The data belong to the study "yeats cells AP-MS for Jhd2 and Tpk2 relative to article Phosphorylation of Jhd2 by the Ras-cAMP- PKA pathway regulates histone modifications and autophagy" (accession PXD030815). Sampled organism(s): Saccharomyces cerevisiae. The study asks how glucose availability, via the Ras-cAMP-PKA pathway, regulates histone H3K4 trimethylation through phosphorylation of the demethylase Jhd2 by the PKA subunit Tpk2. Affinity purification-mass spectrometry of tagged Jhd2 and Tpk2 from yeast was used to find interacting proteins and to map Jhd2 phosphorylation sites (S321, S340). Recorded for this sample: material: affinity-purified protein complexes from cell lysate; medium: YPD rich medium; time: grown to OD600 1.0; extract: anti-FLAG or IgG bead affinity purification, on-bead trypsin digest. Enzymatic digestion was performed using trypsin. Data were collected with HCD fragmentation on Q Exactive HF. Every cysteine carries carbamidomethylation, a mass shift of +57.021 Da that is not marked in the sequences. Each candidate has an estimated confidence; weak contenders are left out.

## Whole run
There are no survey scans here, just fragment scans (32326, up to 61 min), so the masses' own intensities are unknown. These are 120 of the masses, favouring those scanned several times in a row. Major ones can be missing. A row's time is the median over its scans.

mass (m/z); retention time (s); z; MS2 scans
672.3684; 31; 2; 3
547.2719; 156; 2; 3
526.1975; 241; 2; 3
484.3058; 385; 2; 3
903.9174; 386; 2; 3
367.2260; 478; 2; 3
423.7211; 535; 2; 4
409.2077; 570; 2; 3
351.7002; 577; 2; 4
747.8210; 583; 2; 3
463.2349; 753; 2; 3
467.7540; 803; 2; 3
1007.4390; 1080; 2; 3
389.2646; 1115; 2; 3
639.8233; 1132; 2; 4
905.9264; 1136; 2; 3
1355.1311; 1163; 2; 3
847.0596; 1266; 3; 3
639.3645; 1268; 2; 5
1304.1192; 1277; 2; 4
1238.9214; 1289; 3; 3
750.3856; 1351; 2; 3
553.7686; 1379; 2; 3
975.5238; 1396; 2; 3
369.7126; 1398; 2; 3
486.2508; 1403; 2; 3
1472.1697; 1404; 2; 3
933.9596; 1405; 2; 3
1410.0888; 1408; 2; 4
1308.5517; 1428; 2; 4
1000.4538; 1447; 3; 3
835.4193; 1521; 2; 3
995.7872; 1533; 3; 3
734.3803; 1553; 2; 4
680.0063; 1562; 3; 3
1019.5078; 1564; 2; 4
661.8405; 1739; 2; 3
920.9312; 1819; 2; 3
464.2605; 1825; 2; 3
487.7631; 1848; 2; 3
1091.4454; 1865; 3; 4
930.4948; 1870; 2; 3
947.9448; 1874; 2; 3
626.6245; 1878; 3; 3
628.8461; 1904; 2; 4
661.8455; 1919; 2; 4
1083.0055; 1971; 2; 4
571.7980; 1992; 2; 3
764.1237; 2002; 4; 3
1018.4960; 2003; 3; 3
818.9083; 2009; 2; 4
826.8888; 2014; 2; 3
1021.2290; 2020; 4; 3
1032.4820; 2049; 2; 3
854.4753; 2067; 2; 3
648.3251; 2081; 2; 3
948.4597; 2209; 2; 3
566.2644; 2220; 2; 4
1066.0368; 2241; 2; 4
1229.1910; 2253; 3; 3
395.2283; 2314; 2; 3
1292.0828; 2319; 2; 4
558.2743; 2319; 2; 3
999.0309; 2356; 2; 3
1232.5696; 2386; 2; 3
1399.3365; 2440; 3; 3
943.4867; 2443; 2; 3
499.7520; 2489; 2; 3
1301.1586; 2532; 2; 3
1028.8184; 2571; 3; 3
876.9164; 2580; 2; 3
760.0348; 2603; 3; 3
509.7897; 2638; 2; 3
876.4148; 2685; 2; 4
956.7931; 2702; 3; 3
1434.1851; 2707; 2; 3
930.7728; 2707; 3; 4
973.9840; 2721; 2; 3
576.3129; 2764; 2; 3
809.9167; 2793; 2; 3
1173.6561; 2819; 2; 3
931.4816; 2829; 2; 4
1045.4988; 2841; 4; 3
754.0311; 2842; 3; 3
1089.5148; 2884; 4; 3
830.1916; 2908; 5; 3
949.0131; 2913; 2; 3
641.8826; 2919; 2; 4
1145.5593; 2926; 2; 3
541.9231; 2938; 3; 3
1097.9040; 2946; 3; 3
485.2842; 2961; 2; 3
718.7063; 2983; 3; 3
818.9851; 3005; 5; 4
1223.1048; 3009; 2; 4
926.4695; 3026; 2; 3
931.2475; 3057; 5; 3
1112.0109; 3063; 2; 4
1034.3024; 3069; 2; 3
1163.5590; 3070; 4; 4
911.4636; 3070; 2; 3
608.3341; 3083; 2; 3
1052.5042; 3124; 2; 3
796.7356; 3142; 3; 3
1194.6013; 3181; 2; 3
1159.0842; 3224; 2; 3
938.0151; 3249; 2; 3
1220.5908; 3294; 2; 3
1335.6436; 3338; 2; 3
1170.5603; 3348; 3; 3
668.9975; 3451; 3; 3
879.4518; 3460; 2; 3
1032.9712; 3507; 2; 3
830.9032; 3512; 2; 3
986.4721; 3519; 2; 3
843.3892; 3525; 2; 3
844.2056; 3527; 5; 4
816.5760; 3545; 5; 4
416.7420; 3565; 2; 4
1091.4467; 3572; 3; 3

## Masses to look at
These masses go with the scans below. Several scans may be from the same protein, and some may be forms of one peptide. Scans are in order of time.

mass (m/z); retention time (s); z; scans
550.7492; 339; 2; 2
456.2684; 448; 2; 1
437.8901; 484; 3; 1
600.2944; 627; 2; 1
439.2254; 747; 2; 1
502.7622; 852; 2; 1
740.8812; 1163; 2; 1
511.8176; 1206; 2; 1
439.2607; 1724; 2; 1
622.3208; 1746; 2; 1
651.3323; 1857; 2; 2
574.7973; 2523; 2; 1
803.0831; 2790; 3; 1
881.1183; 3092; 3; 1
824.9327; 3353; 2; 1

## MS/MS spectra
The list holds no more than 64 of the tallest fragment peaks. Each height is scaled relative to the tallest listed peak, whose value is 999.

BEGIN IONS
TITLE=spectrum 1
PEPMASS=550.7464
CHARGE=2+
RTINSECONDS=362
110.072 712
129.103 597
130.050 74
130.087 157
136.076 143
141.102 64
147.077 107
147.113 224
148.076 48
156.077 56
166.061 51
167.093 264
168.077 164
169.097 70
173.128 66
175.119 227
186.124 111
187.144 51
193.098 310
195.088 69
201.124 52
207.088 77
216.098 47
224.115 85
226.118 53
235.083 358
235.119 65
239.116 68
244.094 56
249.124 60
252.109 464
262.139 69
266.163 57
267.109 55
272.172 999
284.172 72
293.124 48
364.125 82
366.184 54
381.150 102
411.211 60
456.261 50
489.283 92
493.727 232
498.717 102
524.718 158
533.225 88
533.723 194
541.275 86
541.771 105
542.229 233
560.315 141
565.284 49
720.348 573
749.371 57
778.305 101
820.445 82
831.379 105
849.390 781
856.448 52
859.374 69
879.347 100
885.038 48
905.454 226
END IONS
Best candidate: NHECASINR
Conf.: 99%
Protein: Serine/threonine-protein phosphatase PP1-2 (GLC7, P32598)
Marked peaks: 175.119 is y1, 489.283 is y4, 560.315 is y5, 720.348 is y6, 849.390 is y7, 493.727 is y8^2+, 252.109 is b2, 381.150 is b3, 831.379 is y7-18, 235.083 is b2-17, 364.125 is b3-17, 224.115 is a2, 173.128 is internal SI-28, 201.124 is internal SI, 239.116 is internal HE-28, 267.109 is internal HE, 110.072 is imm. H

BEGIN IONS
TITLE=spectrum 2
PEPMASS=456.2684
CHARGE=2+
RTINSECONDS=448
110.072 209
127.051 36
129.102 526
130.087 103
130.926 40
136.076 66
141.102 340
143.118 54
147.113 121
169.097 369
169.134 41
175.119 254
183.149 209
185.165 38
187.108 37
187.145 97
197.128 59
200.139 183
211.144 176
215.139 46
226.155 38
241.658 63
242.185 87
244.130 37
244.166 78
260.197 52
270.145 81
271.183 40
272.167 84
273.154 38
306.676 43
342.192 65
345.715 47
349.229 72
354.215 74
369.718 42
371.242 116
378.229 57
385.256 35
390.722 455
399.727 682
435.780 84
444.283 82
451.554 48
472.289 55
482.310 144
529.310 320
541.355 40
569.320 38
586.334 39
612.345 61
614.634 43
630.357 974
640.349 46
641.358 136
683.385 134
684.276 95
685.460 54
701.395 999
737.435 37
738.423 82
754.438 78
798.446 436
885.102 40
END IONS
Best candidate: IPATGTPVR
Conf.: 99%
Protein: Arginase (CAR1, P00812)
Marked peaks: 175.119 is y1, 371.242 is y3, 472.289 is y4, 529.310 is y5, 630.357 is y6, 701.395 is y7, 798.446 is y8, 399.727 is y8^2+, 211.144 is b2, 354.215 is y3-17, 612.345 is y6-18, 306.676 is y6-18^2+, 683.385 is y7-18, 342.192 is y7-18^2+, 390.722 is y8-18^2+, 183.149 is a2, 141.102 is internal PA-28, 169.097 is internal PA, 169.134 is internal PV-28, 197.128 is internal PV, 270.145 is internal PAT

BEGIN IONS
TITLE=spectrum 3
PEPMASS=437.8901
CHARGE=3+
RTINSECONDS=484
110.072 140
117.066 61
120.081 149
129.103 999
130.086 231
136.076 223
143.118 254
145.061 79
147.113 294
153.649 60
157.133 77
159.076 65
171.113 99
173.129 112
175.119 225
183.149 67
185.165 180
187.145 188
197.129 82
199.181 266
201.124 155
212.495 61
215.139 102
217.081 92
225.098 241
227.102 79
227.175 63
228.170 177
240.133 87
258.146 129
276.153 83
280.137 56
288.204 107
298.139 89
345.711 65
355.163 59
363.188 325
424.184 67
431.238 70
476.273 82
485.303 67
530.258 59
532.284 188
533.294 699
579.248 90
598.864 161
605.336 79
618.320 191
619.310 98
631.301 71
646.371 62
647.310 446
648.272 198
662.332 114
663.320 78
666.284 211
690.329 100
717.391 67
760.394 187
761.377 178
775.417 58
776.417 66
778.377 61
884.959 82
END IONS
Best candidate: SHPEAGSIGISEK
Conf.: 99%
Protein: Glutathione reductase (GLR1, P41921)
Marked peaks: 147.113 is y1, 276.153 is y2, 363.188 is y3, 476.273 is y4, 533.294 is y5, 431.238 is y9^2+, 225.098 is b2, 579.248 is b6, 666.284 is b7, 129.103 is y1-18, 130.086 is y1-17, 258.146 is y2-18, 648.272 is b7-18, 298.139 is internal PEA, 355.163 is internal PEAG, 110.072 is imm. H

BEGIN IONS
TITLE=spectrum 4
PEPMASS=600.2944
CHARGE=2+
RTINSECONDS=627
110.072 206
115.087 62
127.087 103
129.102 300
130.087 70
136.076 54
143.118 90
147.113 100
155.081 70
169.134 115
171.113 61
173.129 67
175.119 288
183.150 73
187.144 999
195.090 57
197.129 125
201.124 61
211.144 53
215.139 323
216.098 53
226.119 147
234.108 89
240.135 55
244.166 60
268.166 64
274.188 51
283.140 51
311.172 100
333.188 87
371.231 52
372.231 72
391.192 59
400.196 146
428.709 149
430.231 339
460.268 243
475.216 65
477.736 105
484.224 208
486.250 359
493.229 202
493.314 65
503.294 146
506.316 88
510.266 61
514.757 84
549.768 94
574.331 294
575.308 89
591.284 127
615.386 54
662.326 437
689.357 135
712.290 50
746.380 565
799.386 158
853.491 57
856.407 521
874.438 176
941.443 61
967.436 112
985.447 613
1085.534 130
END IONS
Best candidate: TLEGHSDWVR
Conf.: 99%
Protein: Protein transport protein SEC13 (SEC13, Q04491)
Marked peaks: 175.119 is y1, 274.188 is y2, 460.268 is y3, 662.326 is y5, 799.386 is y6, 400.196 is y6^2+, 856.407 is y7, 428.709 is y7^2+, 985.447 is y8, 493.229 is y8^2+, 549.768 is y9^2+, 215.139 is b2, 391.192 is y6-18^2+, 967.436 is y8-18, 484.224 is y8-18^2+, 197.129 is b2-18, 187.144 is a2, 591.284 is precursor-18^2+, 195.090 is internal GH, 110.072 is imm. H

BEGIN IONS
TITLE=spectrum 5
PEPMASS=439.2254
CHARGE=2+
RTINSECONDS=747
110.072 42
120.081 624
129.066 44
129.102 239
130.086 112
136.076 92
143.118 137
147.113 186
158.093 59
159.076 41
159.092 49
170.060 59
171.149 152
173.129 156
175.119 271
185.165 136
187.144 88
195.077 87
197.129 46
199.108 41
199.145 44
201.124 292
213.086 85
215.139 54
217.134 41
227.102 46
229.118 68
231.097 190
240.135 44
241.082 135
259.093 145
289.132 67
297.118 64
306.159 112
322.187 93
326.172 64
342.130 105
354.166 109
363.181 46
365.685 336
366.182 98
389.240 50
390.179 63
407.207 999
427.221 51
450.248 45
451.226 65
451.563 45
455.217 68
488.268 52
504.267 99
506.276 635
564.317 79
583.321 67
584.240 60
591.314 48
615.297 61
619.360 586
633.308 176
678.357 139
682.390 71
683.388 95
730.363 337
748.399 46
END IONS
Best candidate: EELVTMR
Conf.: 99%
Protein: Glutathione reductase (GLR1, P41921)
Marked peaks: 175.119 is y1, 306.159 is y2, 407.207 is y3, 506.276 is y4, 619.360 is y5, 748.399 is y6, 259.093 is b2, 158.093 is y1-17, 289.132 is y2-17, 390.179 is y3-17, 488.268 is y4-18, 241.082 is b2-18, 354.166 is b3-18, 231.097 is a2

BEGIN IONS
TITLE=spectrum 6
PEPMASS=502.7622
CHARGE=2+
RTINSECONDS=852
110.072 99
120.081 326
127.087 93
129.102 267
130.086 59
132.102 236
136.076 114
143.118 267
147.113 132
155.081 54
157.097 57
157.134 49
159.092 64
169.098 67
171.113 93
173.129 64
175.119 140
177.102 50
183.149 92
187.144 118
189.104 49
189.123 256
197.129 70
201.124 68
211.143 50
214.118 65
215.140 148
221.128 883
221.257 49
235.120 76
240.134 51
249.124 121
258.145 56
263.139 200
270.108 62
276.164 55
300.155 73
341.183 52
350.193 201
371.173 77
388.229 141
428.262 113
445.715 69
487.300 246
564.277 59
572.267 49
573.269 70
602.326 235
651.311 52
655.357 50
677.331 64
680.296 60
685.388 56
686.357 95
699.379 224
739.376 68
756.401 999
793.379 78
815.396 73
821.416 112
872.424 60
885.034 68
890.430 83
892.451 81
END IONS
Best candidate: TFGPDVVNR
Conf.: 99%
Protein: Serine/threonine-protein phosphatase PP1-2 (GLC7, P32598)
Marked peaks: 175.119 is y1, 388.229 is y3, 487.300 is y4, 602.326 is y5, 699.379 is y6, 350.193 is y6^2+, 756.401 is y7, 249.124 is b2, 739.376 is y7-17, 221.128 is a2, 127.087 is internal GP-28, 155.081 is internal GP, 214.118 is internal VN, 270.108 is internal GPD, 120.081 is imm. F

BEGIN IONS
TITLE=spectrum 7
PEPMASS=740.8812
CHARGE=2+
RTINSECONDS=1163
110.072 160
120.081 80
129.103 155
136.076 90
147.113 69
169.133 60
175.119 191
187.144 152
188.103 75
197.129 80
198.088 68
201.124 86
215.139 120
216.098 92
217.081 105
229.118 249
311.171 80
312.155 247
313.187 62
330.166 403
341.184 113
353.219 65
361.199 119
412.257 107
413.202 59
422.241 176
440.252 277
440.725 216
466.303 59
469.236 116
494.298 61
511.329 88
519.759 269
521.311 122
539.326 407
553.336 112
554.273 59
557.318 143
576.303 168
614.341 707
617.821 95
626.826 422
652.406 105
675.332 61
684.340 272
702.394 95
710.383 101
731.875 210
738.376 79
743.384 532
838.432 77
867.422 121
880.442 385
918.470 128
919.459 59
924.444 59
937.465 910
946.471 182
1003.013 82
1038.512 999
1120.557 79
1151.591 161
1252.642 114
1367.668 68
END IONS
Best candidate: IDTLTGHEGPVWR
Conf.: 99%
Protein: Protein transport protein SEC13 (SEC13, Q04491)
Marked peaks: 175.119 is y1, 361.199 is y2, 557.318 is y4, 614.341 is y5, 743.384 is y6, 880.442 is y7, 440.725 is y7^2+, 937.465 is y8, 469.236 is y8^2+, 1038.512 is y9, 519.759 is y9^2+, 1151.591 is y10, 576.303 is y10^2+, 1252.642 is y11, 626.826 is y11^2+, 1367.668 is y12, 684.340 is y12^2+, 229.118 is b2, 330.166 is b3, 738.376 is b7, 867.422 is b8, 924.444 is b9, 1120.557 is b11, 919.459 is y8-18, 617.821 is y11-18^2+, 675.332 is y12-18^2+, 312.155 is b3-18, 201.124 is a2, 710.383 is a7, 731.875 is precursor-18^2+, 169.133 is internal PV-28, 187.144 is internal TL-28, 197.129 is internal PV, 215.139 is internal TL, 217.081 is internal DT, 110.072 is imm. H

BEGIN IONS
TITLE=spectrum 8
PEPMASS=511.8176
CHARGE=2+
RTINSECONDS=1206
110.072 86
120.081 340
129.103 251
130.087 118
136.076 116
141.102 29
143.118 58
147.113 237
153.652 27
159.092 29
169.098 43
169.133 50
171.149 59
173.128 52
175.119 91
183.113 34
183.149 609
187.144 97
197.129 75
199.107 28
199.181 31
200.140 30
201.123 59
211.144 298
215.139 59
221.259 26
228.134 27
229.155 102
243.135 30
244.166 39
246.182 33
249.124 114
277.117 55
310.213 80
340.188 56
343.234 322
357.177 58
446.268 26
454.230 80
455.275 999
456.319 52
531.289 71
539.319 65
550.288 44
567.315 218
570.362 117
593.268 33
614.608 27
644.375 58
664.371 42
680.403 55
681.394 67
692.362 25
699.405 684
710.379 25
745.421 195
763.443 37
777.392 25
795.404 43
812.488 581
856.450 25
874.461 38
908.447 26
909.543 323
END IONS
Best candidate: IPIENLPVK
Conf.: 99%
Protein: CRAL-TRIO domain-containing protein YKL091C (YKL091C, P33324)
Marked peaks: 147.113 is y1, 246.182 is y2, 343.234 is y3, 456.319 is y4, 570.362 is y5, 699.405 is y6, 812.488 is y7, 909.543 is y8, 455.275 is y8^2+, 211.144 is b2, 567.315 is b5, 680.403 is b6, 129.103 is y1-18, 130.087 is y1-17, 229.155 is y2-17, 681.394 is y6-18, 446.268 is y8-18^2+, 550.288 is b5-17, 183.149 is a2, 539.319 is a5, 169.133 is internal PV-28, 197.129 is internal PV, 200.140 is internal NL-28, 215.139 is internal IE-28, 228.134 is internal NL, 243.135 is internal IE, 310.213 is internal LPV, 340.188 is internal PIE, 357.177 is internal IEN, 454.230 is internal PIEN, 664.371 is internal PIENLP

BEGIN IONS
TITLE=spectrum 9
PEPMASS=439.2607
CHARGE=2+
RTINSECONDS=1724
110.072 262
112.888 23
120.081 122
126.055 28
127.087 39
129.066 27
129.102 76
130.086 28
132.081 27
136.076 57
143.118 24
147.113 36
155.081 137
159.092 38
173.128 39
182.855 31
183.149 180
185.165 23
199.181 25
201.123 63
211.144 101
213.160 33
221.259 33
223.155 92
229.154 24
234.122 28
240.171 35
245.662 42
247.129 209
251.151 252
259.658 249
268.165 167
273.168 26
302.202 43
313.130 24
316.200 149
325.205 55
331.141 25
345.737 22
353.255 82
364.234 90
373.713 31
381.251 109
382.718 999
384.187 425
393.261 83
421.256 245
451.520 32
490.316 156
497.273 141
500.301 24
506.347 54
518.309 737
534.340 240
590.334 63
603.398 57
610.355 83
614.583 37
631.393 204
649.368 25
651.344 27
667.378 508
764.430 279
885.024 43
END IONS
Best candidate: LPGIIHID
Conf.: 99%
Protein: NADPH-dependent alpha-keto amide reductase (YDL124W, Q07551)
Marked peaks: 247.129 is y2, 384.187 is y3, 497.273 is y4, 610.355 is y5, 667.378 is y6, 764.430 is y7, 382.718 is y7^2+, 211.144 is b2, 268.165 is b3, 381.251 is b4, 631.393 is b6, 316.200 is b6^2+, 649.368 is y6-18, 373.713 is y7-18^2+, 183.149 is a2, 240.171 is a3, 353.255 is a4, 603.398 is a6, 127.087 is internal PG-28, 155.081 is internal PG, 223.155 is internal IH-28, 251.151 is internal IH, 364.234 is internal IIH, 421.256 is internal GIIH, 518.309 is internal PGIIH, 110.072 is imm. H

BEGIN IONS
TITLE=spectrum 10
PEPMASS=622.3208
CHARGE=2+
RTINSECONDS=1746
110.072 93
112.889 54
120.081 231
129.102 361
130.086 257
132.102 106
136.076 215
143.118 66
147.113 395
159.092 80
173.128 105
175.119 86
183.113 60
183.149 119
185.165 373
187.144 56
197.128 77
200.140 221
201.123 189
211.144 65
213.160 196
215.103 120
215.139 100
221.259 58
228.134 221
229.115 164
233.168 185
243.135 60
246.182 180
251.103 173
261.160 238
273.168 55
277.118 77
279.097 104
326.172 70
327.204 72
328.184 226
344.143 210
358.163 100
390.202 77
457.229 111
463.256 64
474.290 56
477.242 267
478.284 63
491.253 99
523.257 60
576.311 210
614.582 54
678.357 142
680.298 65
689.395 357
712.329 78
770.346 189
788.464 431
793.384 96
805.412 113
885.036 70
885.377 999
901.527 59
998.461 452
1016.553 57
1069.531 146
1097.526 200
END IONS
Best candidate: (ac)-MDRPIDDIVK
Conf.: 99%
Protein: Transcription initiation factor IIE subunit alpha (TFA1, P36100)
Marked peaks: 147.113 is y1, 246.182 is y2, 474.290 is y4, 478.284 is y8^2+, 770.346 is b6, 885.377 is b7, 998.461 is b8, 1097.526 is b9, 129.102 is y1-18, 130.086 is y1-17, 1069.531 is a9, 326.172 is internal PID, 328.184 is internal DIV, 344.143 is internal IDD, 457.229 is internal IDDI

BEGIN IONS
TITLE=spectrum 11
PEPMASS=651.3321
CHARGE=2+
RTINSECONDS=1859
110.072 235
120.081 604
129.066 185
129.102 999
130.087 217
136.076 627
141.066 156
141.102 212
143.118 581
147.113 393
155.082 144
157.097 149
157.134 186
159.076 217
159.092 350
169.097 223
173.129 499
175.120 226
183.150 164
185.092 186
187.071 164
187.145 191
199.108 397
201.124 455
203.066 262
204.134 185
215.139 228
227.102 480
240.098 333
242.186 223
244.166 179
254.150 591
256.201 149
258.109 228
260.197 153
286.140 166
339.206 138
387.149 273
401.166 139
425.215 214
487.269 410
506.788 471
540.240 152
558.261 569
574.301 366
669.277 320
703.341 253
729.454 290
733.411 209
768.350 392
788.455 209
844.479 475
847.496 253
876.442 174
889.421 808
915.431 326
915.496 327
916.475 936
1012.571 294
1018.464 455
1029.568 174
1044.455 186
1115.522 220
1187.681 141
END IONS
Best candidate: SDSPADGLDLALK
Conf.: 90%
Protein: NADPH-dependent alpha-keto amide reductase (YDL124W, Q07551)
Marked peaks: 147.113 is y1, 260.197 is y2, 729.454 is y7, 844.479 is y8, 1012.571 is y10, 506.788 is y10^2+, 203.066 is b2, 387.149 is b4, 129.102 is y1-18, 130.087 is y1-17, 242.186 is y2-18

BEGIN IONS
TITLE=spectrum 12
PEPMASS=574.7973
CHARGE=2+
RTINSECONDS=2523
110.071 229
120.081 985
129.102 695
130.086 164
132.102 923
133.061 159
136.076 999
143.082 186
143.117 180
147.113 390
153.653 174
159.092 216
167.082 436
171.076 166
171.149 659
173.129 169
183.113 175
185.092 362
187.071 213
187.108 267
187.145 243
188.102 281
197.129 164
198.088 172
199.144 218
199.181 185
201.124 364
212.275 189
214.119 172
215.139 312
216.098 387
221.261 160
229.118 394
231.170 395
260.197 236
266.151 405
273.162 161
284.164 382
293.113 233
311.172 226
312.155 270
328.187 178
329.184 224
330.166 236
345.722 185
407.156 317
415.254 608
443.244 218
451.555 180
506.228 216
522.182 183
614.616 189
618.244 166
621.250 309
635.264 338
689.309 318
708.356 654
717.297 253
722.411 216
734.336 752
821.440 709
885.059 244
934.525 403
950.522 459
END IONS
Best candidate: LDYENVPSVI
Conf.: 99%
Protein: Glutathione reductase (GLR1, P41921)
Marked peaks: 132.102 is y1, 231.170 is y2, 415.254 is y4, 229.118 is b2, 635.264 is b5, 734.336 is b6, 618.244 is b5-17, 201.124 is a2, 311.172 is internal NVP, 407.156 is internal YEN, 506.228 is internal YENV, 522.182 is internal DYEN, 136.076 is imm. Y

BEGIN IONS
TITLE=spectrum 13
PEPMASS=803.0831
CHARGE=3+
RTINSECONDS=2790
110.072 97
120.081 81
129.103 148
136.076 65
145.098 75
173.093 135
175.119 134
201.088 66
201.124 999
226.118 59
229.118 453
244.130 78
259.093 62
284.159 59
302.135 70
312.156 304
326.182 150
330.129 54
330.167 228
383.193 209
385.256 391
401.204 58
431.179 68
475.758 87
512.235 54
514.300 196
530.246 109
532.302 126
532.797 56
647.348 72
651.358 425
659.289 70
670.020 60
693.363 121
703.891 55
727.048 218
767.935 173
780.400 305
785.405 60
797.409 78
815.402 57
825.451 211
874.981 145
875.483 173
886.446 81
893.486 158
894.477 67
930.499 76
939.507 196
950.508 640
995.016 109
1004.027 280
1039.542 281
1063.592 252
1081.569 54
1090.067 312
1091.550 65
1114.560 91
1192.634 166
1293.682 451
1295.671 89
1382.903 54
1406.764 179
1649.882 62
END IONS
Best candidate: DLTAEEVDKITELGLEHEPLR
Conf.: 99%
Protein: NADPH-dependent alpha-keto amide reductase (YDL124W, Q07551)
Marked peaks: 175.119 is y1, 385.256 is y3, 514.300 is y4, 651.358 is y5, 326.182 is y5^2+, 780.400 is y6, 893.486 is y7, 950.508 is y8, 475.758 is y8^2+, 1063.592 is y9, 532.302 is y9^2+, 1192.634 is y10, 1293.682 is y11, 647.348 is y11^2+, 1406.764 is y12, 703.891 is y12^2+, 767.935 is y13^2+, 1649.882 is y14, 825.451 is y14^2+, 874.981 is y15^2+, 939.507 is y16^2+, 1004.027 is y17^2+, 1039.542 is y18^2+, 693.363 is y18^3+, 1090.067 is y19^2+, 727.048 is y19^3+, 229.118 is b2, 330.167 is b3, 401.204 is b4, 530.246 is b5, 659.289 is b6, 1114.560 is b10, 875.483 is y7-18, 930.499 is y16-18^2+, 995.016 is y17-18^2+, 312.156 is b3-18, 383.193 is b4-18, 512.235 is b5-18, 201.124 is a2, 797.409 is precursor-17^3+, 145.098 is internal TA-28, 173.093 is internal TA, 201.088 is internal AE, 244.130 is internal DK, 259.093 is internal EE, 302.135 is internal TAE, 330.129 is internal AEE, 431.179 is internal TAEE, 110.072 is imm. H

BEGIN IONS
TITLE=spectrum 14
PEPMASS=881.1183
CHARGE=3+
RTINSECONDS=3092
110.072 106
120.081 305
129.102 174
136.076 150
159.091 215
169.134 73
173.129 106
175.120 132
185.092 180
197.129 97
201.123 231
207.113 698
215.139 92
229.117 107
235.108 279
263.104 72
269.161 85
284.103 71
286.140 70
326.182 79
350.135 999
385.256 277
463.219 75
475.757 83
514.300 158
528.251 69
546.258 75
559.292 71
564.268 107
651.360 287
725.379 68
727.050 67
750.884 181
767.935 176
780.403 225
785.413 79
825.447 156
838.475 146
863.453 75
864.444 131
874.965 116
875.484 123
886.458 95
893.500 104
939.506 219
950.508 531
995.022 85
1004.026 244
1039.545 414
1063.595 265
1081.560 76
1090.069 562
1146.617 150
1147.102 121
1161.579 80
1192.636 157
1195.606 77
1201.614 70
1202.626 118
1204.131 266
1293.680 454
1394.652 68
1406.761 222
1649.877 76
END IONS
Relative to scan 13, the neutral mass is about 234.11 Da heavier. Recurring here: that scan's y12, y13^2+, y14, y14^2+, y16^2+, y17^2+, y18^2+ and y19^2+. Moved by the same mass: scan 13's b2 to 463.219 (b4 here), b3 to 564.268 (b5 here).
Best candidate: SFDLTAEEVDKITELGLEHEPLR
Conf.: 99%
Protein: NADPH-dependent alpha-keto amide reductase (YDL124W, Q07551)
Marked peaks: 175.120 is y1, 385.256 is y3, 514.300 is y4, 651.360 is y5, 326.182 is y5^2+, 780.403 is y6, 950.508 is y8, 475.757 is y8^2+, 1063.595 is y9, 1192.636 is y10, 1293.680 is y11, 1406.761 is y12, 767.935 is y13^2+, 1649.877 is y14, 825.447 is y14^2+, 939.506 is y16^2+, 1004.026 is y17^2+, 1039.545 is y18^2+, 1090.069 is y19^2+, 1146.617 is y20^2+, 1204.131 is y21^2+, 235.108 is b2, 350.135 is b3, 463.219 is b4, 564.268 is b5, 875.484 is y7-18, 995.022 is y17-18^2+, 1081.560 is y19-17^2+, 1195.606 is y21-17^2+, 546.258 is b5-18, 207.113 is a2, 197.129 is internal LT-18, 201.123 is internal DL-28, 215.139 is internal LT, 229.117 is internal DL, 263.104 is internal FD, 110.072 is imm. H, 120.081 is imm. F

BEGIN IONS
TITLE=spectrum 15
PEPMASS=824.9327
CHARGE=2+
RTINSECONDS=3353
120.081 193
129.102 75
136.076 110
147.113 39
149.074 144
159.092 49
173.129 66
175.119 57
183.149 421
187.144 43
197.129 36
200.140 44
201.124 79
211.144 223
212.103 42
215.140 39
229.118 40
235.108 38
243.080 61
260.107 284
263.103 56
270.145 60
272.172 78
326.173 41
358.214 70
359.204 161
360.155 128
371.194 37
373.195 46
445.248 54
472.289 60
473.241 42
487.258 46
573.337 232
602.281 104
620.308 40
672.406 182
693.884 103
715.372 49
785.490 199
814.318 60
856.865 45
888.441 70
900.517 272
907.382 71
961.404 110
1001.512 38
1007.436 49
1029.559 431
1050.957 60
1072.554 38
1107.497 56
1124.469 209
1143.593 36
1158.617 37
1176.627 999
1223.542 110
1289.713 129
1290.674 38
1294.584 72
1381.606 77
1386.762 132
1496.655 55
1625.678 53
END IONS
Best candidate: FDPIFEDLVTLSPR
Conf.: 99%
Protein: Pyruvate dehydrogenase complex protein X component, mitochondrial (PDX1, P16451)
Marked peaks: 175.119 is y1, 272.172 is y2, 359.204 is y3, 472.289 is y4, 573.337 is y5, 672.406 is y6, 785.490 is y7, 900.517 is y8, 1029.559 is y9, 1176.627 is y10, 1289.713 is y11, 1386.762 is y12, 693.884 is y12^2+, 263.103 is b2, 360.155 is b3, 473.241 is b4, 620.308 is b5, 1290.674 is b11, 1158.617 is y10-18, 235.108 is a2, 445.248 is a4, 173.129 is internal VT-28, 183.149 is internal PI-28, 187.144 is internal TL-28, 197.129 is internal TL-18, 201.124 is internal VT, 211.144 is internal PI, 215.140 is internal TL, 229.118 is internal DL, 326.173 is internal DPI, 358.214 is internal PIF, 487.258 is internal PIFE, 602.281 is internal PIFED, 715.372 is internal PIFEDL, 120.081 is imm. F

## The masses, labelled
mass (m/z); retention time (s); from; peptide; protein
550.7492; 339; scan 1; NHECASINR; GLC7
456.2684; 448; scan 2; IPATGTPVR; CAR1
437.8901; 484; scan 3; SHPEAGSIGISEK; GLR1
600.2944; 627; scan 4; TLEGHSDWVR; SEC13
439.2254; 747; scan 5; EELVTMR; GLR1
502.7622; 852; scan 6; TFGPDVVNR; GLC7
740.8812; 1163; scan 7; IDTLTGHEGPVWR; SEC13
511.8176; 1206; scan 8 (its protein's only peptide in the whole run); IPIENLPVK; YKL091C (rests on one peptide)
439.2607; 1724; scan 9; LPGIIHID; YDL124W
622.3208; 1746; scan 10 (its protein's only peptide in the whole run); (ac)-MDRPIDDIVK; TFA1 (rests on one peptide)
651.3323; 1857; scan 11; SDSPADGLDLALK; YDL124W
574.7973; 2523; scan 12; LDYENVPSVI; GLR1
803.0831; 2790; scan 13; DLTAEEVDKITELGLEHEPLR; YDL124W
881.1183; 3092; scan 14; SFDLTAEEVDKITELGLEHEPLR; YDL124W
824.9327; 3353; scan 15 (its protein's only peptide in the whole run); FDPIFEDLVTLSPR; PDX1 (rests on one peptide)

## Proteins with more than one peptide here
- Scans 1 and 6: 2 peptides of Serine/threonine-protein phosphatase PP1-2 (GLC7, P32598). These scans cover residues 123-131 and 225-233 of its 312 residues.
- Scans 3, 5 and 12: 3 peptides of Glutathione reductase (GLR1, P41921). These scans cover residues 367-376, 378-390 and 477-483 of its 483 residues.
- Scans 4 and 7: 2 peptides of Protein transport protein SEC13 (SEC13, Q04491). These scans cover residues 46-58 and 199-208 of its 297 residues.
- Scans 9, 11, 13 and 14: 4 peptides of NADPH-dependent alpha-keto amide reductase (YDL124W, Q07551). These scans cover residues 52-59, 97-109 and 273-295 of its 312 residues.